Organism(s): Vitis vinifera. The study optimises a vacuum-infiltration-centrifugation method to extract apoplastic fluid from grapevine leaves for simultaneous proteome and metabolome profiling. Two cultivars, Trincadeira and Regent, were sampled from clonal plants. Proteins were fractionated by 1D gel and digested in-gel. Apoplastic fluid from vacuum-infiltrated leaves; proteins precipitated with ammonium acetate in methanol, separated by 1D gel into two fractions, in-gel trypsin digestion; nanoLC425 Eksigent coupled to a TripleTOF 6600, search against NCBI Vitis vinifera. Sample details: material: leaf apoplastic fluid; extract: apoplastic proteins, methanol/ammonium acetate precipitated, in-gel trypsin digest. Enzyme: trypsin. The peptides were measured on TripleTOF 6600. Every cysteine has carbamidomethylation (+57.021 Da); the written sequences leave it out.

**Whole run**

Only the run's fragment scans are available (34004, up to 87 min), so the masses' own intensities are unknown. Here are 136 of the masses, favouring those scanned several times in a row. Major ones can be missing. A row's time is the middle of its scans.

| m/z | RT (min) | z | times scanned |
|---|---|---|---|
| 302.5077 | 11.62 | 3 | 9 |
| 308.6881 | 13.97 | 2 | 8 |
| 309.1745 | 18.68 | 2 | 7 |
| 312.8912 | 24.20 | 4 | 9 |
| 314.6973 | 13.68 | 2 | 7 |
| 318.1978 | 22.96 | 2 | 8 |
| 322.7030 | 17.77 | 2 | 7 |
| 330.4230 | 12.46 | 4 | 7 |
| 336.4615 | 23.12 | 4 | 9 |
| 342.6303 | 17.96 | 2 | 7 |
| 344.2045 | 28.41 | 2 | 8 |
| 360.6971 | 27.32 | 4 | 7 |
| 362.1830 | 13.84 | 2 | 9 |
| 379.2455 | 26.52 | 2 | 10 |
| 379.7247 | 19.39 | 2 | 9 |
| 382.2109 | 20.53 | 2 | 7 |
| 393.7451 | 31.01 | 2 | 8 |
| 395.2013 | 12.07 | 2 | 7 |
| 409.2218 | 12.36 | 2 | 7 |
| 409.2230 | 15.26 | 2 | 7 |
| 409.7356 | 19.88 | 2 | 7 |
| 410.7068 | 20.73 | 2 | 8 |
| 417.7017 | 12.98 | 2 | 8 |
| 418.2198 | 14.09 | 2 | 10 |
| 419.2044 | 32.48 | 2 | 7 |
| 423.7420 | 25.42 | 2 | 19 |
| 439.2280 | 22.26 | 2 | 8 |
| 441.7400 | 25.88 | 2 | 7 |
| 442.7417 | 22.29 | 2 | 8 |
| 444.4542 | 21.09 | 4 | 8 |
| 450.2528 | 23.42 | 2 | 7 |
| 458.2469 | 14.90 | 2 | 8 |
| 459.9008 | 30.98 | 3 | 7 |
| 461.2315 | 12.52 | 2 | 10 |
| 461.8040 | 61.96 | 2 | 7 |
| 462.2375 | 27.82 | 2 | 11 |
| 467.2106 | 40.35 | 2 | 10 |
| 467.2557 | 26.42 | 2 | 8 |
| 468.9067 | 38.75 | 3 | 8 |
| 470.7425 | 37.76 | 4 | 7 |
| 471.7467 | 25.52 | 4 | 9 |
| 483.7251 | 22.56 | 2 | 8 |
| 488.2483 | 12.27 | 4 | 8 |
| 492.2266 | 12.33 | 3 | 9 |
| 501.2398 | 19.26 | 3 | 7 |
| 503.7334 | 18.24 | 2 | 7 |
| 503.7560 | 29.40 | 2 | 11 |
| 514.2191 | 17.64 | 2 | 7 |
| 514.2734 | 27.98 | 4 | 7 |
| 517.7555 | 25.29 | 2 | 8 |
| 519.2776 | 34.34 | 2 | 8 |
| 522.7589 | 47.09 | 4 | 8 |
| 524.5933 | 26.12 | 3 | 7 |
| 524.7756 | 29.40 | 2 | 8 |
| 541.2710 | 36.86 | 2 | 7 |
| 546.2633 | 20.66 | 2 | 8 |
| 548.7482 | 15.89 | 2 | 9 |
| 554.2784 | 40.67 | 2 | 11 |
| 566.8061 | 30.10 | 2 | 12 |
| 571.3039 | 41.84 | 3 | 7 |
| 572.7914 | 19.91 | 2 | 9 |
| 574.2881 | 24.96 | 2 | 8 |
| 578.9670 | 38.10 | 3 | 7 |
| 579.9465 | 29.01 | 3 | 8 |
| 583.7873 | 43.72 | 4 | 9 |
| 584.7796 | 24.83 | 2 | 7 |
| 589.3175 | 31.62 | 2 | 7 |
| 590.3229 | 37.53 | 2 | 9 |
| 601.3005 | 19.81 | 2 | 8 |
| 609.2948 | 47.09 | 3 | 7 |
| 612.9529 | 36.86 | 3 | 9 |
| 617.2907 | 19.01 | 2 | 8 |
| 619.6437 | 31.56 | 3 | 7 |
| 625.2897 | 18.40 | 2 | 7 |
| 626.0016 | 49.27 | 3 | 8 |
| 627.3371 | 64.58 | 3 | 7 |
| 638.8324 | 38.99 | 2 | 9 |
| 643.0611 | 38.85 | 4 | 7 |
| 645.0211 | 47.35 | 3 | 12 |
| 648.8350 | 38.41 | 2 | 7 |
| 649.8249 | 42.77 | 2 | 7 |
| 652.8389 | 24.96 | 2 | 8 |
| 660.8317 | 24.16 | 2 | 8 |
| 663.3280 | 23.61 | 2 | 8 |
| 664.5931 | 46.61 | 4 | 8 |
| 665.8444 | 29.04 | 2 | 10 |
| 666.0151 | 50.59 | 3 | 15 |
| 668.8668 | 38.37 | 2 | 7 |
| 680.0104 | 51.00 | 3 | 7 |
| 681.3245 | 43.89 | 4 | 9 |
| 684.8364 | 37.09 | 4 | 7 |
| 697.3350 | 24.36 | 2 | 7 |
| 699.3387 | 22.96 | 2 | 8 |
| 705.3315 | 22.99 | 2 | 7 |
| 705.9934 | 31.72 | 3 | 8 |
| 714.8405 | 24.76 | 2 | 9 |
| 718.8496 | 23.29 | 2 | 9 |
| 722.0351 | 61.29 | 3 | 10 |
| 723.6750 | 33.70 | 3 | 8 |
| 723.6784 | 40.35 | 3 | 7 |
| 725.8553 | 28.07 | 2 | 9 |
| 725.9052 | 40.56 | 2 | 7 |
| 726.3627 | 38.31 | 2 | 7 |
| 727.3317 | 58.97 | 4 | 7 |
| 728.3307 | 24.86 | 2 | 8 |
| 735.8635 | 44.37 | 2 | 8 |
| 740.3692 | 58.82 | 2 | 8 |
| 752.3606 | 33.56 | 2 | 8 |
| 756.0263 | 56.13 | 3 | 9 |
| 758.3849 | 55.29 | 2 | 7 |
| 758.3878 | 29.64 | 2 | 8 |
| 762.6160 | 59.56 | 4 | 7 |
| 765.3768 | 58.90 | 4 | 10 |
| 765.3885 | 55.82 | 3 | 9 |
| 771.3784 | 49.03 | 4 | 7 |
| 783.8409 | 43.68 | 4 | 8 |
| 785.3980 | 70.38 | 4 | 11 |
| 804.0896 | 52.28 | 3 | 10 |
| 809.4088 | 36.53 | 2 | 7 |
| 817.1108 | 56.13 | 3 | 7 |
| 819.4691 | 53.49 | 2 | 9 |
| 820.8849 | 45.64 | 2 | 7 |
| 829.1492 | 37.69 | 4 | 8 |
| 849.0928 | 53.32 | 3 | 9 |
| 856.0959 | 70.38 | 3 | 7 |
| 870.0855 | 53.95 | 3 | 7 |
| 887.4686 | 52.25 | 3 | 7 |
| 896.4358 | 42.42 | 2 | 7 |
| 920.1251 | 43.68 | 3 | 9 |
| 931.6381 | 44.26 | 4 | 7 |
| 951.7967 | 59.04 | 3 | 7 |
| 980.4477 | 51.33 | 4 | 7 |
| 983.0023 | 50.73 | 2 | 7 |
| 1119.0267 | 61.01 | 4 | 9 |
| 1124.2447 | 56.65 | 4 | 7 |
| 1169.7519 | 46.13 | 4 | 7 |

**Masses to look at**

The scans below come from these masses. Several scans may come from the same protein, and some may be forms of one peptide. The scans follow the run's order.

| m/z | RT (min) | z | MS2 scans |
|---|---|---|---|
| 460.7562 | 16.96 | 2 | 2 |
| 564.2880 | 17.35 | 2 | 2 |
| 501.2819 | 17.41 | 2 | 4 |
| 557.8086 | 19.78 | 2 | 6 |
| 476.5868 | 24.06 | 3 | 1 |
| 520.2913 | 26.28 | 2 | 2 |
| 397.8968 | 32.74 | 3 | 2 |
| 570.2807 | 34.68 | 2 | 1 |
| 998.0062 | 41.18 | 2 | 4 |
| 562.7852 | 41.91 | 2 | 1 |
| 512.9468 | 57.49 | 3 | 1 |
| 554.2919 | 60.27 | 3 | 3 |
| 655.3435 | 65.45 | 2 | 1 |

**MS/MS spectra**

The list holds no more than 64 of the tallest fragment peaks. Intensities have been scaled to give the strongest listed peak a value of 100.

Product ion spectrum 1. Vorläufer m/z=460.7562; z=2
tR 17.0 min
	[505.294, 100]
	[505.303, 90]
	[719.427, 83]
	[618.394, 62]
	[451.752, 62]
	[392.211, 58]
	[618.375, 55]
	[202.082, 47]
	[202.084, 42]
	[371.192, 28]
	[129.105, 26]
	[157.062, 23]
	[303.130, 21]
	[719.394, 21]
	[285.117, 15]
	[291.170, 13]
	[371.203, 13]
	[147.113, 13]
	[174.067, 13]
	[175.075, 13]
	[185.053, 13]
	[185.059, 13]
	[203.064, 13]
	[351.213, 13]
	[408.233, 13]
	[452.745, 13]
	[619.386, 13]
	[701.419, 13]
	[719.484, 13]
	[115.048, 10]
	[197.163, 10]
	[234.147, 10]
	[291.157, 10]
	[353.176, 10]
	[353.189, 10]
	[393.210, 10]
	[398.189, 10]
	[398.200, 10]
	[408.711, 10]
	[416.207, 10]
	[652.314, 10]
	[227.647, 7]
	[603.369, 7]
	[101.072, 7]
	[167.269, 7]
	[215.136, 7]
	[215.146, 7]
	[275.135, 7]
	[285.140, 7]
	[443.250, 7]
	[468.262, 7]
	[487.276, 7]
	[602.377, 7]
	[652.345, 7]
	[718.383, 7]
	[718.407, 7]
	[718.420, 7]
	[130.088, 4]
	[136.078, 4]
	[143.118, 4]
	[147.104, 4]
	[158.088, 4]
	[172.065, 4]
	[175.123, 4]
Top candidate: SNTIITGSK, near certain
From: Pectinesterase (VIT_09s0002g00320, F6HXK8)
Peak labels:
	[505.294, 100] (y5)
	[505.303, 90] (?)
	[719.427, 83] (y7)
	[618.394, 62] (?)
	[451.752, 62] (p-18^2)
	[392.211, 58] (y4)
	[618.375, 55] (y6)
	[202.082, 47] (b2)
	[202.084, 42] (?)
	[371.192, 28] (?)
	[129.105, 26] (y1-18)
	[157.062, 23] (?)
	[303.130, 21] (b3)
	[719.394, 21] (?)
	[285.117, 15] (b3-18)
	[291.170, 13] (y3)
	[371.203, 13] (?)
	[147.113, 13] (y1)
	[174.067, 13] (?)
	[175.075, 13] (?)
	[185.053, 13] (b2-17)
	[185.059, 13] (?)
	[203.064, 13] (?)
	[351.213, 13] (y7-18^2)
	[408.233, 13] (y8-18^2)
	[452.745, 13] (?)
	[619.386, 13] (y6+i)
	[701.419, 13] (y7-18)
	[719.484, 13] (?)
	[115.048, 10] (?)
	[197.163, 10] (?)
	[234.147, 10] (y2)
	[291.157, 10] (?)
	[353.176, 10] (?)
	[353.189, 10] (?)
	[393.210, 10] (y4+i)
	[398.189, 10] (?)
	[398.200, 10] (b4-18)
	[408.711, 10] (y8-17^2)
	[416.207, 10] (b4)
	[652.314, 10] (?)
	[227.647, 7] (?)
	[603.369, 7] (?)
	[101.072, 7] (?)
	[167.269, 7] (?)
	[215.136, 7] (internal-TI)
	[215.146, 7] (?)
	[275.135, 7] (a3)
	[285.140, 7] (?)
	[443.250, 7] (?)
	[468.262, 7] (?)
	[487.276, 7] (y5-18)
	[602.377, 7] (?)
	[652.345, 7] (?)
	[718.383, 7] (?)
	[718.407, 7] (?)
	[718.420, 7] (?)
	[130.088, 4] (y1-17)
	[136.078, 4] (?)
	[143.118, 4] (?)
	[147.104, 4] (?)
	[158.088, 4] (?)
	[172.065, 4] (?)
	[175.123, 4] (?)

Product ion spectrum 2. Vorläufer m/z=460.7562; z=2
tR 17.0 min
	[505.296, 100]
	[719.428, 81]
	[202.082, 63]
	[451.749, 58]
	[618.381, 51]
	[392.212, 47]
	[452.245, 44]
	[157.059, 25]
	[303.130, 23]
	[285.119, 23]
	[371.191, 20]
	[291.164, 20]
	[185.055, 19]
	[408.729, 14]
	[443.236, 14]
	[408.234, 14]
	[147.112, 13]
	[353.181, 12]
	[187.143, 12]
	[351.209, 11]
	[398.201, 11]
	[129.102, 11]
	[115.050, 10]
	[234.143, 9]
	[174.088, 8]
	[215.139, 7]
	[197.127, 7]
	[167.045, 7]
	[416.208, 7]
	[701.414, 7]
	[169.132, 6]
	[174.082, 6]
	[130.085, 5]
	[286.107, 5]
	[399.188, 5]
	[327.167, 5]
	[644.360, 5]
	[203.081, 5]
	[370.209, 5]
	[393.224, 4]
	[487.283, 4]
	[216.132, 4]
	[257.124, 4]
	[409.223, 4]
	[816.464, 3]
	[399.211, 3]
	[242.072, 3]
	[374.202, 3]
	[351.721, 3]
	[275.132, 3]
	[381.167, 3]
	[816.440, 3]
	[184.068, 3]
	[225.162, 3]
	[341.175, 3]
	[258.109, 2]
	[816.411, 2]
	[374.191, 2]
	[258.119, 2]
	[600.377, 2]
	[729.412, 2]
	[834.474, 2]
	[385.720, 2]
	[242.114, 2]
Same precursor as scan 1 and at about the same time. The peaks in common include scan 1's b4, y1, y2, y3, y4, y5, y6 and y7.
Top candidate: SNTIITGSK, near certain
From: Pectinesterase (VIT_09s0002g00320, F6HXK8)
Peak labels:
	[505.296, 100] (y5)
	[719.428, 81] (y7)
	[202.082, 63] (b2)
	[451.749, 58] (p-18^2)
	[618.381, 51] (y6)
	[392.212, 47] (y4)
	[452.245, 44] (p-17^2)
	[157.059, 25] (?)
	[303.130, 23] (b3)
	[285.119, 23] (b3-18)
	[371.191, 20] (?)
	[291.164, 20] (y3)
	[185.055, 19] (b2-17)
	[408.729, 14] (y8-17^2)
	[443.236, 14] (?)
	[408.234, 14] (y8-18^2)
	[147.112, 13] (y1)
	[353.181, 12] (?)
	[187.143, 12] (internal-TI-28)
	[351.209, 11] (y7-18^2)
	[398.201, 11] (b4-18)
	[129.102, 11] (y1-18)
	[115.050, 10] (?)
	[234.143, 9] (y2)
	[174.088, 8] (a2)
	[215.139, 7] (internal-TI)
	[197.127, 7] (internal-TI-18)
	[167.045, 7] (?)
	[416.208, 7] (b4)
	[701.414, 7] (y7-18)
	[169.132, 6] (?)
	[174.082, 6] (?)
	[130.085, 5] (y1-17)
	[286.107, 5] (b3-17)
	[399.188, 5] (b4-17)
	[327.167, 5] (?)
	[644.360, 5] (?)
	[203.081, 5] (b2+i)
	[370.209, 5] (?)
	[393.224, 4] (?)
	[487.283, 4] (y5-18)
	[216.132, 4] (y2-18)
	[257.124, 4] (?)
	[409.223, 4] (y8-17^2+i)
	[816.464, 3] (?)
	[399.211, 3] (b4-18+i)
	[242.072, 3] (?)
	[374.202, 3] (y4-18)
	[351.721, 3] (?)
	[275.132, 3] (a3)
	[381.167, 3] (?)
	[816.440, 3] (y8-17)
	[184.068, 3] (b2-18)
	[225.162, 3] (?)
	[341.175, 3] (?)
	[258.109, 2] (?)
	[816.411, 2] (?)
	[374.191, 2] (?)
	[258.119, 2] (?)
	[600.377, 2] (y6-18)
	[729.412, 2] (?)
	[834.474, 2] (?)
	[385.720, 2] (?)
	[242.114, 2] (?)

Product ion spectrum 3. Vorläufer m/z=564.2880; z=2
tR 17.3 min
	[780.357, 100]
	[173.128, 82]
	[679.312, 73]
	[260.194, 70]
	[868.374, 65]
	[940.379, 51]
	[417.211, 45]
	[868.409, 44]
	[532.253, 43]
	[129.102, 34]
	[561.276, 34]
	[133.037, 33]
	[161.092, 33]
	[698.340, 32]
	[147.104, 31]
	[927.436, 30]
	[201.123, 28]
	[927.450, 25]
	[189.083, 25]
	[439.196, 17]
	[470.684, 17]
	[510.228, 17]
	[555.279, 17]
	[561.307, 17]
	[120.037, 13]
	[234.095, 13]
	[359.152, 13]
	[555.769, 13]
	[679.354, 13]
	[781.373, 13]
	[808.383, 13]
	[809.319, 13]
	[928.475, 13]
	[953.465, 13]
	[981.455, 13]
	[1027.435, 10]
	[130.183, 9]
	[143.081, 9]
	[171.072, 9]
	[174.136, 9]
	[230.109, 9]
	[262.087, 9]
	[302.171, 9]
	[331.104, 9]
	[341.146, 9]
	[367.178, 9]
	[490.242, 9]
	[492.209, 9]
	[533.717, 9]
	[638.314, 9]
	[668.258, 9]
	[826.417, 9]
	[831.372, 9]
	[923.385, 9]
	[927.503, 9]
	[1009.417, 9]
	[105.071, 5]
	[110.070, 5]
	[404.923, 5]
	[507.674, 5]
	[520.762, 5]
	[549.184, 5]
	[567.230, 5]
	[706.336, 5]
Top candidate: SLTQHADDLK, near certain
From: Pectinesterase (VIT_09s0002g00320, F6HXK8)
Peak labels:
	[780.357, 100] (?)
	[173.128, 82] (a2)
	[679.312, 73] (?)
	[260.194, 70] (y2)
	[868.374, 65] (b8)
	[940.379, 51] (?)
	[417.211, 45] (?)
	[868.409, 44] (?)
	[532.253, 43] (?)
	[129.102, 34] (y1-18)
	[561.276, 34] (y5)
	[133.037, 33] (?)
	[161.092, 33] (?)
	[698.340, 32] (y6)
	[147.104, 31] (?)
	[927.436, 30] (?)
	[201.123, 28] (b2)
	[927.450, 25] (y8)
	[189.083, 25] (?)
	[439.196, 17] (?)
	[470.684, 17] (?)
	[510.228, 17] (?)
	[555.279, 17] (p-18^2)
	[561.307, 17] (?)
	[120.037, 13] (?)
	[234.095, 13] (?)
	[359.152, 13] (?)
	[555.769, 13] (p-17^2)
	[679.354, 13] (?)
	[781.373, 13] (?)
	[808.383, 13] (y7-18)
	[809.319, 13] (?)
	[928.475, 13] (?)
	[953.465, 13] (a9)
	[981.455, 13] (b9)
	[1027.435, 10] (?)
	[130.183, 9] (?)
	[143.081, 9] (?)
	[171.072, 9] (?)
	[174.136, 9] (?)
	[230.109, 9] (?)
	[262.087, 9] (?)
	[302.171, 9] (b3)
	[331.104, 9] (?)
	[341.146, 9] (?)
	[367.178, 9] (?)
	[490.242, 9] (y4)
	[492.209, 9] (?)
	[533.717, 9] (?)
	[638.314, 9] (b6)
	[668.258, 9] (?)
	[826.417, 9] (y7)
	[831.372, 9] (?)
	[923.385, 9] (?)
	[927.503, 9] (?)
	[1009.417, 9] (?)
	[105.071, 5] (?)
	[110.070, 5] (immonium H)
	[404.923, 5] (?)
	[507.674, 5] (?)
	[520.762, 5] (y9^2)
	[549.184, 5] (?)
	[567.230, 5] (?)
	[706.336, 5] (?)
Further peaks fit a co-eluting peptide: TSCTFDANGR (2+, m/z 564.74): b2 189.083, y4 417.211, y6 679.312, y7 780.357, y8 940.379

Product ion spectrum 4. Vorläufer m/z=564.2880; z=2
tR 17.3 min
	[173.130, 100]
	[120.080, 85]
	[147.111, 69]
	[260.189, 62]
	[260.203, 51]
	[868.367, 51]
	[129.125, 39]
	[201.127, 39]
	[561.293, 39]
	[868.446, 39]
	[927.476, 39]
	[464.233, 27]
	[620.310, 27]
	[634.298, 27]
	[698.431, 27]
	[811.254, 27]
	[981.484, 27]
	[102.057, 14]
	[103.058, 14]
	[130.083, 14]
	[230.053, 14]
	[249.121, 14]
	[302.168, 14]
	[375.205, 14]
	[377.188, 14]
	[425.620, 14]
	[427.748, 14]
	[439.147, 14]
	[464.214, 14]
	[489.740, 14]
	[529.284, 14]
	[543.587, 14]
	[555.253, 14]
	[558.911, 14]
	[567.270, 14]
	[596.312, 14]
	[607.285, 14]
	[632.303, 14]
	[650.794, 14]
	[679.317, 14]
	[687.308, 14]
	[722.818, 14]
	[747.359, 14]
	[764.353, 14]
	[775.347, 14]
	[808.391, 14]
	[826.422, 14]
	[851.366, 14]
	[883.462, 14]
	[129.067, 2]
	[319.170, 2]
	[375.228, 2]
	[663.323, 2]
Same precursor as scan 3 and at about the same time. The peaks in common include that scan's b2, b3, b8 and y7.
Top candidate: SLTQHADDLK, near certain
From: Pectinesterase (VIT_09s0002g00320, F6HXK8)
Peak labels:
	[173.130, 100] (a2)
	[120.080, 85] (?)
	[147.111, 69] (y1)
	[260.189, 62] (?)
	[260.203, 51] (y2)
	[868.367, 51] (b8)
	[129.125, 39] (?)
	[201.127, 39] (b2)
	[561.293, 39] (y5)
	[868.446, 39] (?)
	[927.476, 39] (y8)
	[464.233, 27] (y8^2)
	[620.310, 27] (b6-18)
	[634.298, 27] (?)
	[698.431, 27] (?)
	[811.254, 27] (?)
	[981.484, 27] (b9)
	[102.057, 14] (?)
	[103.058, 14] (?)
	[130.083, 14] (y1-17)
	[230.053, 14] (?)
	[249.121, 14] (?)
	[302.168, 14] (b3)
	[375.205, 14] (?)
	[377.188, 14] (b7^2)
	[425.620, 14] (?)
	[427.748, 14] (?)
	[439.147, 14] (?)
	[464.214, 14] (?)
	[489.740, 14] (?)
	[529.284, 14] (?)
	[543.587, 14] (?)
	[555.253, 14] (?)
	[558.911, 14] (?)
	[567.270, 14] (b5)
	[596.312, 14] (?)
	[607.285, 14] (?)
	[632.303, 14] (?)
	[650.794, 14] (?)
	[679.317, 14] (?)
	[687.308, 14] (?)
	[722.818, 14] (?)
	[747.359, 14] (?)
	[764.353, 14] (?)
	[775.347, 14] (?)
	[808.391, 14] (y7-18)
	[826.422, 14] (y7)
	[851.366, 14] (b8-17)
	[883.462, 14] (?)
	[129.067, 2] (?)
	[319.170, 2] (?)
	[375.228, 2] (y3)
	[663.323, 2] (?)

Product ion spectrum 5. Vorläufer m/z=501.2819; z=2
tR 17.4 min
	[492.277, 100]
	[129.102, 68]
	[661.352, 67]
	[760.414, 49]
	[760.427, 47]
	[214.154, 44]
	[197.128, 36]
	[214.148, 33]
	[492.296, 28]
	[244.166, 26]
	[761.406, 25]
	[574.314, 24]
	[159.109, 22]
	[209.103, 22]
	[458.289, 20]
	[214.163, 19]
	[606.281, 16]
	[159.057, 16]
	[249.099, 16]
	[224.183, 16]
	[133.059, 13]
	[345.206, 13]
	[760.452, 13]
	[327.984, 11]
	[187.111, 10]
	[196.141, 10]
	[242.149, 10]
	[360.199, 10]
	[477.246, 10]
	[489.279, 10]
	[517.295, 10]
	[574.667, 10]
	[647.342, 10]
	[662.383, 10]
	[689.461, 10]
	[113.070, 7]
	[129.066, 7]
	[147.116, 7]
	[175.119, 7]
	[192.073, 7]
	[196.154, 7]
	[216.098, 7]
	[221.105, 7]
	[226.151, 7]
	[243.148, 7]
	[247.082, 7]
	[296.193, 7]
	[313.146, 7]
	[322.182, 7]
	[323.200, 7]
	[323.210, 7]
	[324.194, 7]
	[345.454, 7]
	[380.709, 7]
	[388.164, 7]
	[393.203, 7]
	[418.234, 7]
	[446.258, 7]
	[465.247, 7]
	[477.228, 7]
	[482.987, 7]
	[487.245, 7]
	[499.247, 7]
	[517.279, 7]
Top candidate: QIVSGATTPK, very likely
From: Polyphenol oxidase, chloroplastic (P43311)
Peak labels:
	[492.277, 100] (p-18^2)
	[129.102, 68] (y1-18)
	[661.352, 67] (y7)
	[760.414, 49] (y8)
	[760.427, 47] (?)
	[214.154, 44] (a2)
	[197.128, 36] (?)
	[214.148, 33] (?)
	[492.296, 28] (?)
	[244.166, 26] (y2)
	[761.406, 25] (y8+i)
	[574.314, 24] (y6)
	[159.109, 22] (?)
	[209.103, 22] (?)
	[458.289, 20] (?)
	[214.163, 19] (?)
	[606.281, 16] (?)
	[159.057, 16] (?)
	[249.099, 16] (?)
	[224.183, 16] (?)
	[133.059, 13] (?)
	[345.206, 13] (y3)
	[760.452, 13] (?)
	[327.984, 11] (?)
	[187.111, 10] (?)
	[196.141, 10] (?)
	[242.149, 10] (b2)
	[360.199, 10] (?)
	[477.246, 10] (?)
	[489.279, 10] (?)
	[517.295, 10] (y5)
	[574.667, 10] (?)
	[647.342, 10] (?)
	[662.383, 10] (?)
	[689.461, 10] (?)
	[113.070, 7] (?)
	[129.066, 7] (?)
	[147.116, 7] (y1)
	[175.119, 7] (?)
	[192.073, 7] (?)
	[196.154, 7] (?)
	[216.098, 7] (internal-SGA)
	[221.105, 7] (?)
	[226.151, 7] (y2-18)
	[243.148, 7] (?)
	[247.082, 7] (?)
	[296.193, 7] (?)
	[313.146, 7] (?)
	[322.182, 7] (y7-18^2)
	[323.200, 7] (?)
	[323.210, 7] (b3-18)
	[324.194, 7] (b3-17)
	[345.454, 7] (?)
	[380.709, 7] (y8^2)
	[388.164, 7] (?)
	[393.203, 7] (?)
	[418.234, 7] (?)
	[446.258, 7] (y4)
	[465.247, 7] (?)
	[477.228, 7] (?)
	[482.987, 7] (?)
	[487.245, 7] (?)
	[499.247, 7] (?)
	[517.279, 7] (?)

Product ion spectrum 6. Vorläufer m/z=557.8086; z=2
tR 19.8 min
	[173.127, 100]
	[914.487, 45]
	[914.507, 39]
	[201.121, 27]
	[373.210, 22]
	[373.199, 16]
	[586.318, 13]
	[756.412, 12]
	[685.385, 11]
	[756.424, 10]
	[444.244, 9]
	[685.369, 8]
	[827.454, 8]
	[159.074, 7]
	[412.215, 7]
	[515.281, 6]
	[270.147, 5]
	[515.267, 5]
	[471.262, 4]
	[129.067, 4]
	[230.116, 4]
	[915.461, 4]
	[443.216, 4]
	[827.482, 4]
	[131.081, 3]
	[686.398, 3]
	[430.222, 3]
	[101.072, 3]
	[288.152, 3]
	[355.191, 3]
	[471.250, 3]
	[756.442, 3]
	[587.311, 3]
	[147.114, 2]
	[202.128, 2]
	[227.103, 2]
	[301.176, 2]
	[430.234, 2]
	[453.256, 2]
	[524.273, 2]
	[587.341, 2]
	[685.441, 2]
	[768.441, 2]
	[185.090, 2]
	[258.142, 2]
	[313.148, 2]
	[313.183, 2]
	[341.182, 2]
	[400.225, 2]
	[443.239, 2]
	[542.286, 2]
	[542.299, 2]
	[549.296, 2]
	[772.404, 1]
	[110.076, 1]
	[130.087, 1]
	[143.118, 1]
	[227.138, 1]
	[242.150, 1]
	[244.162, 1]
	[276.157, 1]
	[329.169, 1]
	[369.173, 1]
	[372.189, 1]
Top candidate: TVSAAVAAAPEK, near certain
From: Pectinesterase (VIT_09s0002g00320, F6HXK8)
Peak labels:
	[173.127, 100] (a2)
	[914.487, 45] (y10)
	[914.507, 39] (?)
	[201.121, 27] (b2)
	[373.210, 22] (y3)
	[373.199, 16] (?)
	[586.318, 13] (y6)
	[756.412, 12] (?)
	[685.385, 11] (y7)
	[756.424, 10] (y8)
	[444.244, 9] (y4)
	[685.369, 8] (?)
	[827.454, 8] (y9)
	[159.074, 7] (internal-SA)
	[412.215, 7] (b5-18)
	[515.281, 6] (y5)
	[270.147, 5] (b3-18)
	[515.267, 5] (?)
	[471.262, 4] (?)
	[129.067, 4] (?)
	[230.116, 4] (internal-SAA)
	[915.461, 4] (?)
	[443.216, 4] (?)
	[827.482, 4] (?)
	[131.081, 3] (internal-SA-28)
	[686.398, 3] (y7+i)
	[430.222, 3] (?)
	[101.072, 3] (?)
	[288.152, 3] (b3)
	[355.191, 3] (y3-18)
	[471.250, 3] (?)
	[756.442, 3] (?)
	[587.311, 3] (y6+i)
	[147.114, 2] (y1)
	[202.128, 2] (b2+i)
	[227.103, 2] (internal-PE)
	[301.176, 2] (?)
	[430.234, 2] (b5)
	[453.256, 2] (?)
	[524.273, 2] (?)
	[587.341, 2] (?)
	[685.441, 2] (?)
	[768.441, 2] (?)
	[185.090, 2] (?)
	[258.142, 2] (y2-18)
	[313.148, 2] (?)
	[313.183, 2] (internal-AAVA)
	[341.182, 2] (b4-18)
	[400.225, 2] (?)
	[443.239, 2] (?)
	[542.286, 2] (?)
	[542.299, 2] (?)
	[549.296, 2] (p-17^2)
	[772.404, 1] (?)
	[110.076, 1] (?)
	[130.087, 1] (y1-17)
	[143.118, 1] (?)
	[227.138, 1] (?)
	[242.150, 1] (internal-AAV)
	[244.162, 1] (?)
	[276.157, 1] (y2)
	[329.169, 1] (?)
	[369.173, 1] (internal-AAPE)
	[372.189, 1] (?)

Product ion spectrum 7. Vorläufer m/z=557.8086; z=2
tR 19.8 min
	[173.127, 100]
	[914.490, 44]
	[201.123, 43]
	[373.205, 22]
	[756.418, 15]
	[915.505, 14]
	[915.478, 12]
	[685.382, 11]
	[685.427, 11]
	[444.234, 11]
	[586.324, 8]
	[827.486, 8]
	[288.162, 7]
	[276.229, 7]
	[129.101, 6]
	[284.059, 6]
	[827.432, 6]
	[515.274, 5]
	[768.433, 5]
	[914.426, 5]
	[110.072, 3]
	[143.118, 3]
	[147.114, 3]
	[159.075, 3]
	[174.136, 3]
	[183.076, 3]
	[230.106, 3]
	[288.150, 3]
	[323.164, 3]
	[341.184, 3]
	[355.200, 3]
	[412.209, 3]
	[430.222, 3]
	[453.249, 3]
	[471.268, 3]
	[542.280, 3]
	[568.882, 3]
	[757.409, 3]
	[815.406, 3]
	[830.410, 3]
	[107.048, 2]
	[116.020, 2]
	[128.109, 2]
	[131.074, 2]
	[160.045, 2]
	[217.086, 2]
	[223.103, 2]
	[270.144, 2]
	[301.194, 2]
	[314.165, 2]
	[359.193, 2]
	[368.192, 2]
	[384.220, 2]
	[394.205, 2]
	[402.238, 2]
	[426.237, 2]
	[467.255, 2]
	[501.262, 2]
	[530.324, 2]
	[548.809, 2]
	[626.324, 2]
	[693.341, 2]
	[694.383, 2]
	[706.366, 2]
The same precursor as scan 6 and at about the same time. The peaks in common include that scan's y1, y3, y4, y5, y6, y7, y8 and y10.
Top candidate: TVSAAVAAAPEK, near certain
From: Pectinesterase (VIT_09s0002g00320, F6HXK8)
Peak labels:
	[173.127, 100] (a2)
	[914.490, 44] (y10)
	[201.123, 43] (b2)
	[373.205, 22] (y3)
	[756.418, 15] (y8)
	[915.505, 14] (y10+i)
	[915.478, 12] (y10+i)
	[685.382, 11] (y7)
	[685.427, 11] (?)
	[444.234, 11] (y4)
	[586.324, 8] (y6)
	[827.486, 8] (y9)
	[288.162, 7] (?)
	[276.229, 7] (?)
	[129.101, 6] (y1-18)
	[284.059, 6] (?)
	[827.432, 6] (?)
	[515.274, 5] (y5)
	[768.433, 5] (?)
	[914.426, 5] (?)
	[110.072, 3] (?)
	[143.118, 3] (?)
	[147.114, 3] (y1)
	[159.075, 3] (internal-SA)
	[174.136, 3] (?)
	[183.076, 3] (?)
	[230.106, 3] (?)
	[288.150, 3] (b3)
	[323.164, 3] (?)
	[341.184, 3] (b4-18)
	[355.200, 3] (y3-18)
	[412.209, 3] (b5-18)
	[430.222, 3] (b5)
	[453.249, 3] (?)
	[471.268, 3] (?)
	[542.280, 3] (?)
	[568.882, 3] (?)
	[757.409, 3] (y8+i)
	[815.406, 3] (?)
	[830.410, 3] (?)
	[107.048, 2] (?)
	[116.020, 2] (?)
	[128.109, 2] (?)
	[131.074, 2] (?)
	[160.045, 2] (?)
	[217.086, 2] (?)
	[223.103, 2] (?)
	[270.144, 2] (b3-18)
	[301.194, 2] (?)
	[314.165, 2] (?)
	[359.193, 2] (b4)
	[368.192, 2] (?)
	[384.220, 2] (?)
	[394.205, 2] (?)
	[402.238, 2] (a5)
	[426.237, 2] (y4-18)
	[467.255, 2] (?)
	[501.262, 2] (?)
	[530.324, 2] (?)
	[548.809, 2] (p-18^2)
	[626.324, 2] (?)
	[693.341, 2] (?)
	[694.383, 2] (?)
	[706.366, 2] (?)

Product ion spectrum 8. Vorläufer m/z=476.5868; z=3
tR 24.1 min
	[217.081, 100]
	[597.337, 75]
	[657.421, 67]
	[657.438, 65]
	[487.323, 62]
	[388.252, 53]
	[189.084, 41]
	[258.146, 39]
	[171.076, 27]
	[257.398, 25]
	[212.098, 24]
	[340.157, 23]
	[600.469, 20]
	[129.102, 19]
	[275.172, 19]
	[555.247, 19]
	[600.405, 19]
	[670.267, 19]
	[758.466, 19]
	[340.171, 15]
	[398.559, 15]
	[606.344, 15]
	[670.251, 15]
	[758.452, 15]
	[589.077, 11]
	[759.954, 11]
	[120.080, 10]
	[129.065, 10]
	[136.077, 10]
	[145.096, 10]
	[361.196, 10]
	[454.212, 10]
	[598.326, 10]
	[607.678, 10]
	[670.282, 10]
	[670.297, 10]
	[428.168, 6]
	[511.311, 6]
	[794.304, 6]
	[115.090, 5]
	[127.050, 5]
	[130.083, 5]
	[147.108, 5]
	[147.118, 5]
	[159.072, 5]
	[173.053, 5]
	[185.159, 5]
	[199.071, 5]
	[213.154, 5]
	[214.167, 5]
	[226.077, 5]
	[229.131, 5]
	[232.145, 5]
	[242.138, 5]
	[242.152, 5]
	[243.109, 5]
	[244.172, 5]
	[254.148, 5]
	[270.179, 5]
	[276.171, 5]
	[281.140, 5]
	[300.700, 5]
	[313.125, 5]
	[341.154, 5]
Top candidate: TDPNQNTGIVIQK, near certain
From: Pectinesterase (VIT_09s0002g00320, F6HXK8)
Peak labels:
	[217.081, 100] (b2)
	[597.337, 75] (y11-18^2)
	[657.421, 67] (y6)
	[657.438, 65] (?)
	[487.323, 62] (y4)
	[388.252, 53] (y3)
	[189.084, 41] (a2)
	[258.146, 39] (y2-17)
	[171.076, 27] (?)
	[257.398, 25] (?)
	[212.098, 24] (internal-PN)
	[340.157, 23] (internal-PNQ)
	[600.469, 20] (?)
	[129.102, 19] (y1-18)
	[275.172, 19] (y2)
	[555.247, 19] (internal-PNQNT)
	[600.405, 19] (y5)
	[670.267, 19] (?)
	[758.466, 19] (y7)
	[340.171, 15] (?)
	[398.559, 15] (?)
	[606.344, 15] (y11^2)
	[670.251, 15] (?)
	[758.452, 15] (?)
	[589.077, 11] (?)
	[759.954, 11] (?)
	[120.080, 10] (?)
	[129.065, 10] (?)
	[136.077, 10] (?)
	[145.096, 10] (?)
	[361.196, 10] (?)
	[454.212, 10] (?)
	[598.326, 10] (?)
	[607.678, 10] (?)
	[670.282, 10] (b6)
	[670.297, 10] (?)
	[428.168, 6] (b4)
	[511.311, 6] (?)
	[794.304, 6] (?)
	[115.090, 5] (?)
	[127.050, 5] (?)
	[130.083, 5] (y1-17)
	[147.108, 5] (?)
	[147.118, 5] (y1)
	[159.072, 5] (?)
	[173.053, 5] (?)
	[185.159, 5] (?)
	[199.071, 5] (b2-18)
	[213.154, 5] (?)
	[214.167, 5] (?)
	[226.077, 5] (?)
	[229.131, 5] (?)
	[232.145, 5] (?)
	[242.138, 5] (?)
	[242.152, 5] (internal-IQ)
	[243.109, 5] (internal-NQ)
	[244.172, 5] (y4^2)
	[254.148, 5] (?)
	[270.179, 5] (internal-GIV)
	[276.171, 5] (y2+i)
	[281.140, 5] (?)
	[300.700, 5] (y5^2)
	[313.125, 5] (?)
	[341.154, 5] (?)

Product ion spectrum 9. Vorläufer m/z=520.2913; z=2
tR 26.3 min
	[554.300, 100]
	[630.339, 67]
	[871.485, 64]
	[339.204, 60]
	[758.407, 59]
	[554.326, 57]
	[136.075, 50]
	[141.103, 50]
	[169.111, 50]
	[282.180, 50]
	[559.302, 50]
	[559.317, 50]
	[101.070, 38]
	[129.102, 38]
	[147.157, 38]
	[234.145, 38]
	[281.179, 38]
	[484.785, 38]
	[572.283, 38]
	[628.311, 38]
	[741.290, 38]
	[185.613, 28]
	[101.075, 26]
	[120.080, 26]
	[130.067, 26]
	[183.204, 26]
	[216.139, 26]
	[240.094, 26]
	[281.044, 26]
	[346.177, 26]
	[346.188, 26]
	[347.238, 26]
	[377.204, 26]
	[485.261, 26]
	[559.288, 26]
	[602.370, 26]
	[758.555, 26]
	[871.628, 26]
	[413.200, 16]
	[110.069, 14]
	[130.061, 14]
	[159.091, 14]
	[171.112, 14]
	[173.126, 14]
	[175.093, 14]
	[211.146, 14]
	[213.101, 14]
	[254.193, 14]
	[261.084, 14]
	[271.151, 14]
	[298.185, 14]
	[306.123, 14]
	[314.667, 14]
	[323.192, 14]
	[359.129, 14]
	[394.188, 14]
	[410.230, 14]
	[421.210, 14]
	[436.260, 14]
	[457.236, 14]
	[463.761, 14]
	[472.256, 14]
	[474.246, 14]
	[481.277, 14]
Top candidate: APIQAPDISK, near certain
From: Polyphenol oxidase, chloroplastic (P43311)
Peak labels:
	[554.300, 100] (?)
	[630.339, 67] (y6)
	[871.485, 64] (y8)
	[339.204, 60] (internal-PIQ)
	[758.407, 59] (y7)
	[554.326, 57] (?)
	[136.075, 50] (?)
	[141.103, 50] (a2)
	[169.111, 50] (?)
	[282.180, 50] (b3)
	[559.302, 50] (y5)
	[559.317, 50] (?)
	[101.070, 38] (immonium Q)
	[129.102, 38] (y1-18)
	[147.157, 38] (?)
	[234.145, 38] (y2)
	[281.179, 38] (?)
	[484.785, 38] (y9^2)
	[572.283, 38] (?)
	[628.311, 38] (?)
	[741.290, 38] (?)
	[185.613, 28] (?)
	[101.075, 26] (?)
	[120.080, 26] (?)
	[130.067, 26] (?)
	[183.204, 26] (?)
	[216.139, 26] (y2-18)
	[240.094, 26] (?)
	[281.044, 26] (?)
	[346.177, 26] (?)
	[346.188, 26] (?)
	[347.238, 26] (y3)
	[377.204, 26] (?)
	[485.261, 26] (?)
	[559.288, 26] (?)
	[602.370, 26] (?)
	[758.555, 26] (?)
	[871.628, 26] (?)
	[413.200, 16] (internal-PDIS)
	[110.069, 14] (?)
	[130.061, 14] (?)
	[159.091, 14] (?)
	[171.112, 14] (?)
	[173.126, 14] (?)
	[175.093, 14] (?)
	[211.146, 14] (?)
	[213.101, 14] (?)
	[254.193, 14] (a3)
	[261.084, 14] (?)
	[271.151, 14] (y5-18^2)
	[298.185, 14] (?)
	[306.123, 14] (?)
	[314.667, 14] (?)
	[323.192, 14] (?)
	[359.129, 14] (?)
	[394.188, 14] (?)
	[410.230, 14] (b4)
	[421.210, 14] (?)
	[436.260, 14] (y8^2)
	[457.236, 14] (?)
	[463.761, 14] (?)
	[472.256, 14] (?)
	[474.246, 14] (?)
	[481.277, 14] (b5)

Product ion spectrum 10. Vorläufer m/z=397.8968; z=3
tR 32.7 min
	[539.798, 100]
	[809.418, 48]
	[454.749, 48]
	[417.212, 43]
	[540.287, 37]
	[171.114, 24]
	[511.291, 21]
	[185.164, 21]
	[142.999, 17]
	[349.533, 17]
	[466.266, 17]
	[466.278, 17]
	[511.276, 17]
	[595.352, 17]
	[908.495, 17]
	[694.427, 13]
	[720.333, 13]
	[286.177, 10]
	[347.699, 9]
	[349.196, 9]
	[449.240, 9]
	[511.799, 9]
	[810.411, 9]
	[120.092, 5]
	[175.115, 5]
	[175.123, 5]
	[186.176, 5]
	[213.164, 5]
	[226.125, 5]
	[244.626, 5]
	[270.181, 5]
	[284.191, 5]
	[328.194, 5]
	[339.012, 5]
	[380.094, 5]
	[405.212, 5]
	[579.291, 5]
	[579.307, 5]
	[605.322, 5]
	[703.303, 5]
Top candidate: LGLVDVEYKR, near certain
From: Expansin-like A2 (VitviT2T_003211, A0ABY9BMM9)
Peak labels:
	[539.798, 100] (y9^2)
	[809.418, 48] (y6)
	[454.749, 48] (y7^2)
	[417.212, 43] (?)
	[540.287, 37] (?)
	[171.114, 24] (b2)
	[511.291, 21] (y8^2)
	[185.164, 21] (internal-LV-28)
	[142.999, 17] (?)
	[349.533, 17] (?)
	[466.266, 17] (?)
	[466.278, 17] (y3)
	[511.276, 17] (?)
	[595.352, 17] (?)
	[908.495, 17] (y7)
	[694.427, 13] (?)
	[720.333, 13] (?)
	[286.177, 10] (?)
	[347.699, 9] (y5^2)
	[349.196, 9] (?)
	[449.240, 9] (?)
	[511.799, 9] (y8^2+i)
	[810.411, 9] (y6+i)
	[120.092, 5] (?)
	[175.115, 5] (y1)
	[175.123, 5] (?)
	[186.176, 5] (?)
	[213.164, 5] (internal-LV)
	[226.125, 5] (?)
	[244.626, 5] (?)
	[270.181, 5] (internal-GLV)
	[284.191, 5] (b3)
	[328.194, 5] (?)
	[339.012, 5] (?)
	[380.094, 5] (?)
	[405.212, 5] (y6^2)
	[579.291, 5] (?)
	[579.307, 5] (?)
	[605.322, 5] (?)
	[703.303, 5] (?)

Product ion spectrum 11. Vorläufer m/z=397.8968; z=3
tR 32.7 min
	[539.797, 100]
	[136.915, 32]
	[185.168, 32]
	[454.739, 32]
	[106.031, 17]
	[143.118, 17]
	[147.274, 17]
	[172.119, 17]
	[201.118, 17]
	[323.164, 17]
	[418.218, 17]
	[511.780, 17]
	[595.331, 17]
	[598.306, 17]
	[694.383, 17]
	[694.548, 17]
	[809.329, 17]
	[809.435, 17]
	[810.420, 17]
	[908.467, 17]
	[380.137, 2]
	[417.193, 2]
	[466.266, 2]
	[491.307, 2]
The same precursor as scan 10 and at about the same time. Shared peaks include scan 10's y3, y6, y7^2 and y9^2.
Top candidate: LGLVDVEYKR, near certain
From: Expansin-like A2 (VitviT2T_003211, A0ABY9BMM9)
Peak labels:
	[539.797, 100] (y9^2)
	[136.915, 32] (?)
	[185.168, 32] (?)
	[454.739, 32] (y7^2)
	[106.031, 17] (?)
	[143.118, 17] (a2)
	[147.274, 17] (?)
	[172.119, 17] (?)
	[201.118, 17] (?)
	[323.164, 17] (?)
	[418.218, 17] (?)
	[511.780, 17] (?)
	[595.331, 17] (y4)
	[598.306, 17] (?)
	[694.383, 17] (y5)
	[694.548, 17] (?)
	[809.329, 17] (?)
	[809.435, 17] (y6)
	[810.420, 17] (?)
	[908.467, 17] (y7)
	[380.137, 2] (?)
	[417.193, 2] (?)
	[466.266, 2] (y3)
	[491.307, 2] (?)

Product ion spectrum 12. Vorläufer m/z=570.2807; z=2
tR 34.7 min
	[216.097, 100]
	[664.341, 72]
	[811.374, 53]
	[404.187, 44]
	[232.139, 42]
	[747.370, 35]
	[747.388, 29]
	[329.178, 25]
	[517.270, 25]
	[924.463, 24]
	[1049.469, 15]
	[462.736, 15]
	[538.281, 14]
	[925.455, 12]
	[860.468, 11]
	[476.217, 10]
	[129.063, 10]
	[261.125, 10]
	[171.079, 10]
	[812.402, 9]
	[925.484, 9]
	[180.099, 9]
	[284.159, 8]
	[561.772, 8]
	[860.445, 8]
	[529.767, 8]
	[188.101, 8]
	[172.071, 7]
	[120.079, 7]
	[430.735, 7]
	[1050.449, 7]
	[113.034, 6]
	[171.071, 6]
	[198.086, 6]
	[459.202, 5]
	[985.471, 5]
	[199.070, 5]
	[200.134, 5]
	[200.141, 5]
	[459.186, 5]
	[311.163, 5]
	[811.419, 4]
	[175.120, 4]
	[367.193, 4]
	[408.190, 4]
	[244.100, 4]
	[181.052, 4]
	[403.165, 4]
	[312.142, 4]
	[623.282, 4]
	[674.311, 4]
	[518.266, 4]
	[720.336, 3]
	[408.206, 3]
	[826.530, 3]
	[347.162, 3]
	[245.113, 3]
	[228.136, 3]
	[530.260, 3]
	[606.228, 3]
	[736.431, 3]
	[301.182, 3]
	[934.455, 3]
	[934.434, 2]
Top candidate: TNIM(ox)FLGDGR, near certain
From: Pectinesterase (VIT_09s0002g00320, F6HXK8)
Peak labels:
	[216.097, 100] (b2)
	[664.341, 72] (y6)
	[811.374, 53] (y7)
	[404.187, 44] (y4)
	[232.139, 42] (y2)
	[747.370, 35] (y7-64)
	[747.388, 29] (?)
	[329.178, 25] (b3)
	[517.270, 25] (y5)
	[924.463, 24] (y8)
	[1049.469, 15] (?)
	[462.736, 15] (y8^2)
	[538.281, 14] (p-64^2)
	[925.455, 12] (y8+i)
	[860.468, 11] (y8-64)
	[476.217, 10] (b4)
	[129.063, 10] (?)
	[261.125, 10] (internal-IM(ox))
	[171.079, 10] (?)
	[812.402, 9] (?)
	[925.484, 9] (?)
	[180.099, 9] (?)
	[284.159, 8] (?)
	[561.772, 8] (p-17^2)
	[860.445, 8] (?)
	[529.767, 8] (?)
	[188.101, 8] (a2)
	[172.071, 7] (?)
	[120.079, 7] (immonium F)
	[430.735, 7] (y8-64^2)
	[1050.449, 7] (?)
	[113.034, 6] (?)
	[171.071, 6] (?)
	[198.086, 6] (b2-18)
	[459.202, 5] (?)
	[985.471, 5] (?)
	[199.070, 5] (b2-17)
	[200.134, 5] (?)
	[200.141, 5] (internal-NI-28)
	[459.186, 5] (b4-17)
	[311.163, 5] (?)
	[811.419, 4] (?)
	[175.120, 4] (y1)
	[367.193, 4] (?)
	[408.190, 4] (internal-IM(ox)F)
	[244.100, 4] (?)
	[181.052, 4] (?)
	[403.165, 4] (?)
	[312.142, 4] (?)
	[623.282, 4] (b5)
	[674.311, 4] (?)
	[518.266, 4] (y5+i)
	[720.336, 3] (?)
	[408.206, 3] (?)
	[826.530, 3] (?)
	[347.162, 3] (y3)
	[245.113, 3] (?)
	[228.136, 3] (internal-NI)
	[530.260, 3] (?)
	[606.228, 3] (?)
	[736.431, 3] (?)
	[301.182, 3] (a3)
	[934.455, 3] (?)
	[934.434, 2] (?)

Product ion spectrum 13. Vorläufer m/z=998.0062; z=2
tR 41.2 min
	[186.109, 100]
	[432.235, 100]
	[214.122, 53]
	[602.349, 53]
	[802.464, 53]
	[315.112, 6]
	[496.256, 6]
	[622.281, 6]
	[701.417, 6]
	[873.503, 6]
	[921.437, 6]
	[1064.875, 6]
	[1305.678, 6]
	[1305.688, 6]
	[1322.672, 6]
Top candidate: NVVDGSTTFNSATVAVVGEK, very likely
From: Pectinesterase (VIT_09s0002g00320, F6HXK8)
Peak labels:
	[186.109, 100] (?)
	[432.235, 100] (y4)
	[214.122, 53] (b2)
	[602.349, 53] (y6)
	[802.464, 53] (y8)
	[315.112, 6] (?)
	[496.256, 6] (?)
	[622.281, 6] (?)
	[701.417, 6] (y7)
	[873.503, 6] (y9)
	[921.437, 6] (b9)
	[1064.875, 6] (?)
	[1305.678, 6] (y13-17)
	[1305.688, 6] (?)
	[1322.672, 6] (y13)

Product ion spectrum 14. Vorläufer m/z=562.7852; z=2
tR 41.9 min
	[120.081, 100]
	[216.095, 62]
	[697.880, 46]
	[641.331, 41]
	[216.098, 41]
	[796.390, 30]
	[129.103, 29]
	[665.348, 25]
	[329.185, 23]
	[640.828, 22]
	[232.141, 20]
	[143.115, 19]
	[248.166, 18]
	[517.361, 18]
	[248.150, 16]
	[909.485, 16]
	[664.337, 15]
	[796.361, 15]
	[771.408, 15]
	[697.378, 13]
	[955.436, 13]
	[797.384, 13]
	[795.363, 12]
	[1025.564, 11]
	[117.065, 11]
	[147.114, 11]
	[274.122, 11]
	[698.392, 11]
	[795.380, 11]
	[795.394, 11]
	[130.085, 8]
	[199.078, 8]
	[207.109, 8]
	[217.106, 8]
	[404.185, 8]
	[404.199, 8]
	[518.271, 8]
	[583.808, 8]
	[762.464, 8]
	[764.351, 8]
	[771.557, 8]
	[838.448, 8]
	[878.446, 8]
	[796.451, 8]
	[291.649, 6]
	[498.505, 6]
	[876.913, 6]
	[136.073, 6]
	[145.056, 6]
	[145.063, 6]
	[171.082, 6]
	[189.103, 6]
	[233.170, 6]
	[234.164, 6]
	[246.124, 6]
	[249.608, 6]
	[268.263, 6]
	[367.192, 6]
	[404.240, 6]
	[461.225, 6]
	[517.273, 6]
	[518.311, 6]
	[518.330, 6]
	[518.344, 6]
Top candidate: TNIMFLGDGR at M+1, near certain
From: Pectinesterase (VIT_09s0002g00320, F6HXK8)
Peak labels:
	[120.081, 100] (immonium F)
	[216.095, 62] (?)
	[697.880, 46] (?)
	[641.331, 41] (?)
	[216.098, 41] (b2)
	[796.390, 30] (y7+i)
	[129.103, 29] (?)
	[665.348, 25] (y6+i)
	[329.185, 23] (b3)
	[640.828, 22] (?)
	[232.141, 20] (y2)
	[143.115, 19] (?)
	[248.166, 18] (?)
	[517.361, 18] (?)
	[248.150, 16] (?)
	[909.485, 16] (?)
	[664.337, 15] (y6)
	[796.361, 15] (?)
	[771.408, 15] (?)
	[697.378, 13] (?)
	[955.436, 13] (?)
	[797.384, 13] (y7+2i)
	[795.363, 12] (?)
	[1025.564, 11] (?)
	[117.065, 11] (?)
	[147.114, 11] (?)
	[274.122, 11] (?)
	[698.392, 11] (?)
	[795.380, 11] (y7)
	[795.394, 11] (?)
	[130.085, 8] (?)
	[199.078, 8] (?)
	[207.109, 8] (?)
	[217.106, 8] (?)
	[404.185, 8] (y4)
	[404.199, 8] (?)
	[518.271, 8] (y5+i)
	[583.808, 8] (?)
	[762.464, 8] (?)
	[764.351, 8] (?)
	[771.557, 8] (?)
	[838.448, 8] (?)
	[878.446, 8] (?)
	[796.451, 8] (?)
	[291.649, 6] (?)
	[498.505, 6] (?)
	[876.913, 6] (?)
	[136.073, 6] (?)
	[145.056, 6] (?)
	[145.063, 6] (?)
	[171.082, 6] (?)
	[189.103, 6] (?)
	[233.170, 6] (?)
	[234.164, 6] (?)
	[246.124, 6] (?)
	[249.608, 6] (?)
	[268.263, 6] (?)
	[367.192, 6] (?)
	[404.240, 6] (?)
	[461.225, 6] (?)
	[517.273, 6] (y5)
	[518.311, 6] (?)
	[518.330, 6] (?)
	[518.344, 6] (?)

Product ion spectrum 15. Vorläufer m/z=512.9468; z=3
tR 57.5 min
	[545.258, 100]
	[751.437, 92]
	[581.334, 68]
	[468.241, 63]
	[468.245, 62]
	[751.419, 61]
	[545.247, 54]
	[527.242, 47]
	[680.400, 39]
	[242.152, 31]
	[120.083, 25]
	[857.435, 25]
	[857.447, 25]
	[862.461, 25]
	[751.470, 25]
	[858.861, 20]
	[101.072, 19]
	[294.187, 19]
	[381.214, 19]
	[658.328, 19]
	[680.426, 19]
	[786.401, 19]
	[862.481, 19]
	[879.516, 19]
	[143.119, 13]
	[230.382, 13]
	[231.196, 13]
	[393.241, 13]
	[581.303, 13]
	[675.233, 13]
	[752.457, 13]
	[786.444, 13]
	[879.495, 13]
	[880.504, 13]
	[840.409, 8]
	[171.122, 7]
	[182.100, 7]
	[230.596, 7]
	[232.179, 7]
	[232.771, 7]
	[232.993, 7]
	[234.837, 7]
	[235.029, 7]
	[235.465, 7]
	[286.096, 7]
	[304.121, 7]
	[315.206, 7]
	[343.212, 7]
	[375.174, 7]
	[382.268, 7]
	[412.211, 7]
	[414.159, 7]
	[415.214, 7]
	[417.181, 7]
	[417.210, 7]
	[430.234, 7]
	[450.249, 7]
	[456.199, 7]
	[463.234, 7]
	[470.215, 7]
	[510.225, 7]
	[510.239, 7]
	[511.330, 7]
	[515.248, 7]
Top candidate: IGATSDLQAVISSFK, near certain
From: Pectinesterase (VIT_09s0002g00320, F6HXK8)
Peak labels:
	[545.258, 100] (b6)
	[751.437, 92] (y7)
	[581.334, 68] (y5)
	[468.241, 63] (?)
	[468.245, 62] (y4)
	[751.419, 61] (?)
	[545.247, 54] (?)
	[527.242, 47] (b6-18)
	[680.400, 39] (y6)
	[242.152, 31] (b3)
	[120.083, 25] (immonium F)
	[857.435, 25] (b9)
	[857.447, 25] (?)
	[862.461, 25] (y8-17)
	[751.470, 25] (?)
	[858.861, 20] (?)
	[101.072, 19] (immonium Q)
	[294.187, 19] (y2)
	[381.214, 19] (y3)
	[658.328, 19] (b7)
	[680.426, 19] (?)
	[786.401, 19] (b8)
	[862.481, 19] (?)
	[879.516, 19] (?)
	[143.119, 13] (a2)
	[230.382, 13] (?)
	[231.196, 13] (?)
	[393.241, 13] (?)
	[581.303, 13] (?)
	[675.233, 13] (?)
	[752.457, 13] (?)
	[786.444, 13] (?)
	[879.495, 13] (y8)
	[880.504, 13] (y8+i)
	[840.409, 8] (b9-17)
	[171.122, 7] (?)
	[182.100, 7] (y3-18^2)
	[230.596, 7] (?)
	[232.179, 7] (?)
	[232.771, 7] (?)
	[232.993, 7] (?)
	[234.837, 7] (?)
	[235.029, 7] (?)
	[235.465, 7] (?)
	[286.096, 7] (?)
	[304.121, 7] (?)
	[315.206, 7] (?)
	[343.212, 7] (?)
	[375.174, 7] (?)
	[382.268, 7] (?)
	[412.211, 7] (b5-18)
	[414.159, 7] (?)
	[415.214, 7] (?)
	[417.181, 7] (?)
	[417.210, 7] (?)
	[430.234, 7] (b5)
	[450.249, 7] (?)
	[456.199, 7] (?)
	[463.234, 7] (?)
	[470.215, 7] (?)
	[510.225, 7] (?)
	[510.239, 7] (?)
	[511.330, 7] (?)
	[515.248, 7] (?)

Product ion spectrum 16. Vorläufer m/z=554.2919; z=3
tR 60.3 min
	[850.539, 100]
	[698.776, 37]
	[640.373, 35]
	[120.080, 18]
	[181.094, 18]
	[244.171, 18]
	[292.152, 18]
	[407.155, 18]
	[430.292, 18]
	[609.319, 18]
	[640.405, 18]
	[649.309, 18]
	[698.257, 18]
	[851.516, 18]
Top candidate: YQYQDIPIPWLPK, long shot / YQYQDIPLPWLPK, long shot
Mass alone cannot separate the I and L versions.
From: Polyphenol oxidase, chloroplastic (P43311), if the peptide is right
Peak labels (top candidate):
	[850.539, 100] (y7)
	[698.776, 37] (?)
	[640.373, 35] (y5)
	[120.080, 18] (?)
	[181.094, 18] (?)
	[244.171, 18] (y2)
	[292.152, 18] (?)
	[407.155, 18] (internal-YQD)
	[430.292, 18] (?)
	[609.319, 18] (?)
	[640.405, 18] (?)
	[649.309, 18] (?)
	[698.257, 18] (b5)
	[851.516, 18] (?)

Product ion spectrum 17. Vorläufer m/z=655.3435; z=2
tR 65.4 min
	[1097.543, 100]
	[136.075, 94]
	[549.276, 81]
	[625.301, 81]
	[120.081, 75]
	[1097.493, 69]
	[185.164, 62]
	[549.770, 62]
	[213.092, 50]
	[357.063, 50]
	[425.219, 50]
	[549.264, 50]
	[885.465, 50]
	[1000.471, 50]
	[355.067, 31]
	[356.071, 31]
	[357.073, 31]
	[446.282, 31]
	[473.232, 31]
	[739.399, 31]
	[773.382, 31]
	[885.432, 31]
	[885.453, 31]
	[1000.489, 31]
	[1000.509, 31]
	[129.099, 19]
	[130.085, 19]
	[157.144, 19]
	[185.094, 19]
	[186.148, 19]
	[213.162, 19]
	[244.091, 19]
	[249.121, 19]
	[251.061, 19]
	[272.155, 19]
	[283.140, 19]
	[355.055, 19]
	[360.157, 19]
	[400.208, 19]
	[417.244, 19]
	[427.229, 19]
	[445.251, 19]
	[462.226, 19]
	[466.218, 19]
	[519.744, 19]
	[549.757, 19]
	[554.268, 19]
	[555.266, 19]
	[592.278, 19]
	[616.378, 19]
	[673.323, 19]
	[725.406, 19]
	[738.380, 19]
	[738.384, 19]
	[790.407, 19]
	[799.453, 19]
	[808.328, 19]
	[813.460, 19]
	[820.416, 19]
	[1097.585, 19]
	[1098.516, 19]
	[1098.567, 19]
Top candidate: LVPDFIAEFMK, near certain
From: GDSL esterase/lipase 1 (GLIP1_6, A0A438K7M0)
Peak labels:
	[1097.543, 100] (y9)
	[136.075, 94] (?)
	[549.276, 81] (y9^2)
	[625.301, 81] (y5)
	[120.081, 75] (immonium F)
	[1097.493, 69] (?)
	[185.164, 62] (a2)
	[549.770, 62] (y9^2+i)
	[213.092, 50] (?)
	[357.063, 50] (?)
	[425.219, 50] (y3)
	[549.264, 50] (?)
	[885.465, 50] (b8)
	[1000.471, 50] (?)
	[355.067, 31] (?)
	[356.071, 31] (?)
	[357.073, 31] (?)
	[446.282, 31] (?)
	[473.232, 31] (?)
	[739.399, 31] (?)
	[773.382, 31] (?)
	[885.432, 31] (?)
	[885.453, 31] (y7)
	[1000.489, 31] (y8)
	[1000.509, 31] (?)
	[129.099, 19] (?)
	[130.085, 19] (y1-17)
	[157.144, 19] (?)
	[185.094, 19] (?)
	[186.148, 19] (?)
	[213.162, 19] (b2)
	[244.091, 19] (?)
	[249.121, 19] (?)
	[251.061, 19] (?)
	[272.155, 19] (?)
	[283.140, 19] (?)
	[355.055, 19] (?)
	[360.157, 19] (internal-PDF)
	[400.208, 19] (?)
	[417.244, 19] (?)
	[427.229, 19] (?)
	[445.251, 19] (?)
	[462.226, 19] (?)
	[466.218, 19] (?)
	[519.744, 19] (?)
	[549.757, 19] (?)
	[554.268, 19] (y4)
	[555.266, 19] (?)
	[592.278, 19] (?)
	[616.378, 19] (?)
	[673.323, 19] (internal-PDFIAE)
	[725.406, 19] (?)
	[738.380, 19] (?)
	[738.384, 19] (y6)
	[790.407, 19] (?)
	[799.453, 19] (?)
	[808.328, 19] (?)
	[813.460, 19] (?)
	[820.416, 19] (?)
	[1097.585, 19] (?)
	[1098.516, 19] (?)
	[1098.567, 19] (?)

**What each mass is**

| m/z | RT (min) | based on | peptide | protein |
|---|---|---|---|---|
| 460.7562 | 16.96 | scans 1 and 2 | SNTIITGSK | Pectinesterase (F6HXK8) |
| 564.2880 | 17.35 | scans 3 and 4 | SLTQHADDLK | Pectinesterase (F6HXK8) |
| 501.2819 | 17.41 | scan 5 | QIVSGATTPK | Polyphenol oxidase, chloroplastic (P43311) |
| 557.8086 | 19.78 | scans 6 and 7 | TVSAAVAAAPEK | Pectinesterase (F6HXK8) |
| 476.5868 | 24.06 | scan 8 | TDPNQNTGIVIQK | Pectinesterase (F6HXK8) |
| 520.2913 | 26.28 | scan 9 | APIQAPDISK | Polyphenol oxidase, chloroplastic (P43311) |
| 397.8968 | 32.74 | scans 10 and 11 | LGLVDVEYKR | Expansin-like A2 (A0ABY9BMM9) |
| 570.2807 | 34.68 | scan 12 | TNIM(ox)FLGDGR | Pectinesterase (F6HXK8) |
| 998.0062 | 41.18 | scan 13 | NVVDGSTTFNSATVAVVGEK | Pectinesterase (F6HXK8) |
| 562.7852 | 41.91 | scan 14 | TNIMFLGDGR at M+1 | Pectinesterase (F6HXK8) |
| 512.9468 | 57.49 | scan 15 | IGATSDLQAVISSFK | Pectinesterase (F6HXK8) |
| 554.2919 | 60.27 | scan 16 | YQYQDIPIPWLPK (only a guess) | Polyphenol oxidase, chloroplastic (P43311), if the peptide is right |
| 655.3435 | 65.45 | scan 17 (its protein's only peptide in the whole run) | LVPDFIAEFMK | GDSL esterase/lipase 1 (A0A438K7M0) (rests on one peptide) |

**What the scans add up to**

- Scans 1, 2, 3, 4, 6, 7, 8, 12, 13, 14 and 15: 7 peptides of Pectinesterase (VIT_09s0002g00320, F6HXK8). These scans cover residues 195-204, 313-324, 349-387, 483-495 and 498-512 of its 633 residues.
- Scans 5 and 9: 2 peptides of Polyphenol oxidase, chloroplastic (P43311). These scans cover residues 104-113 and 308-317 of its 607 residues. Scan 16 may belong here too.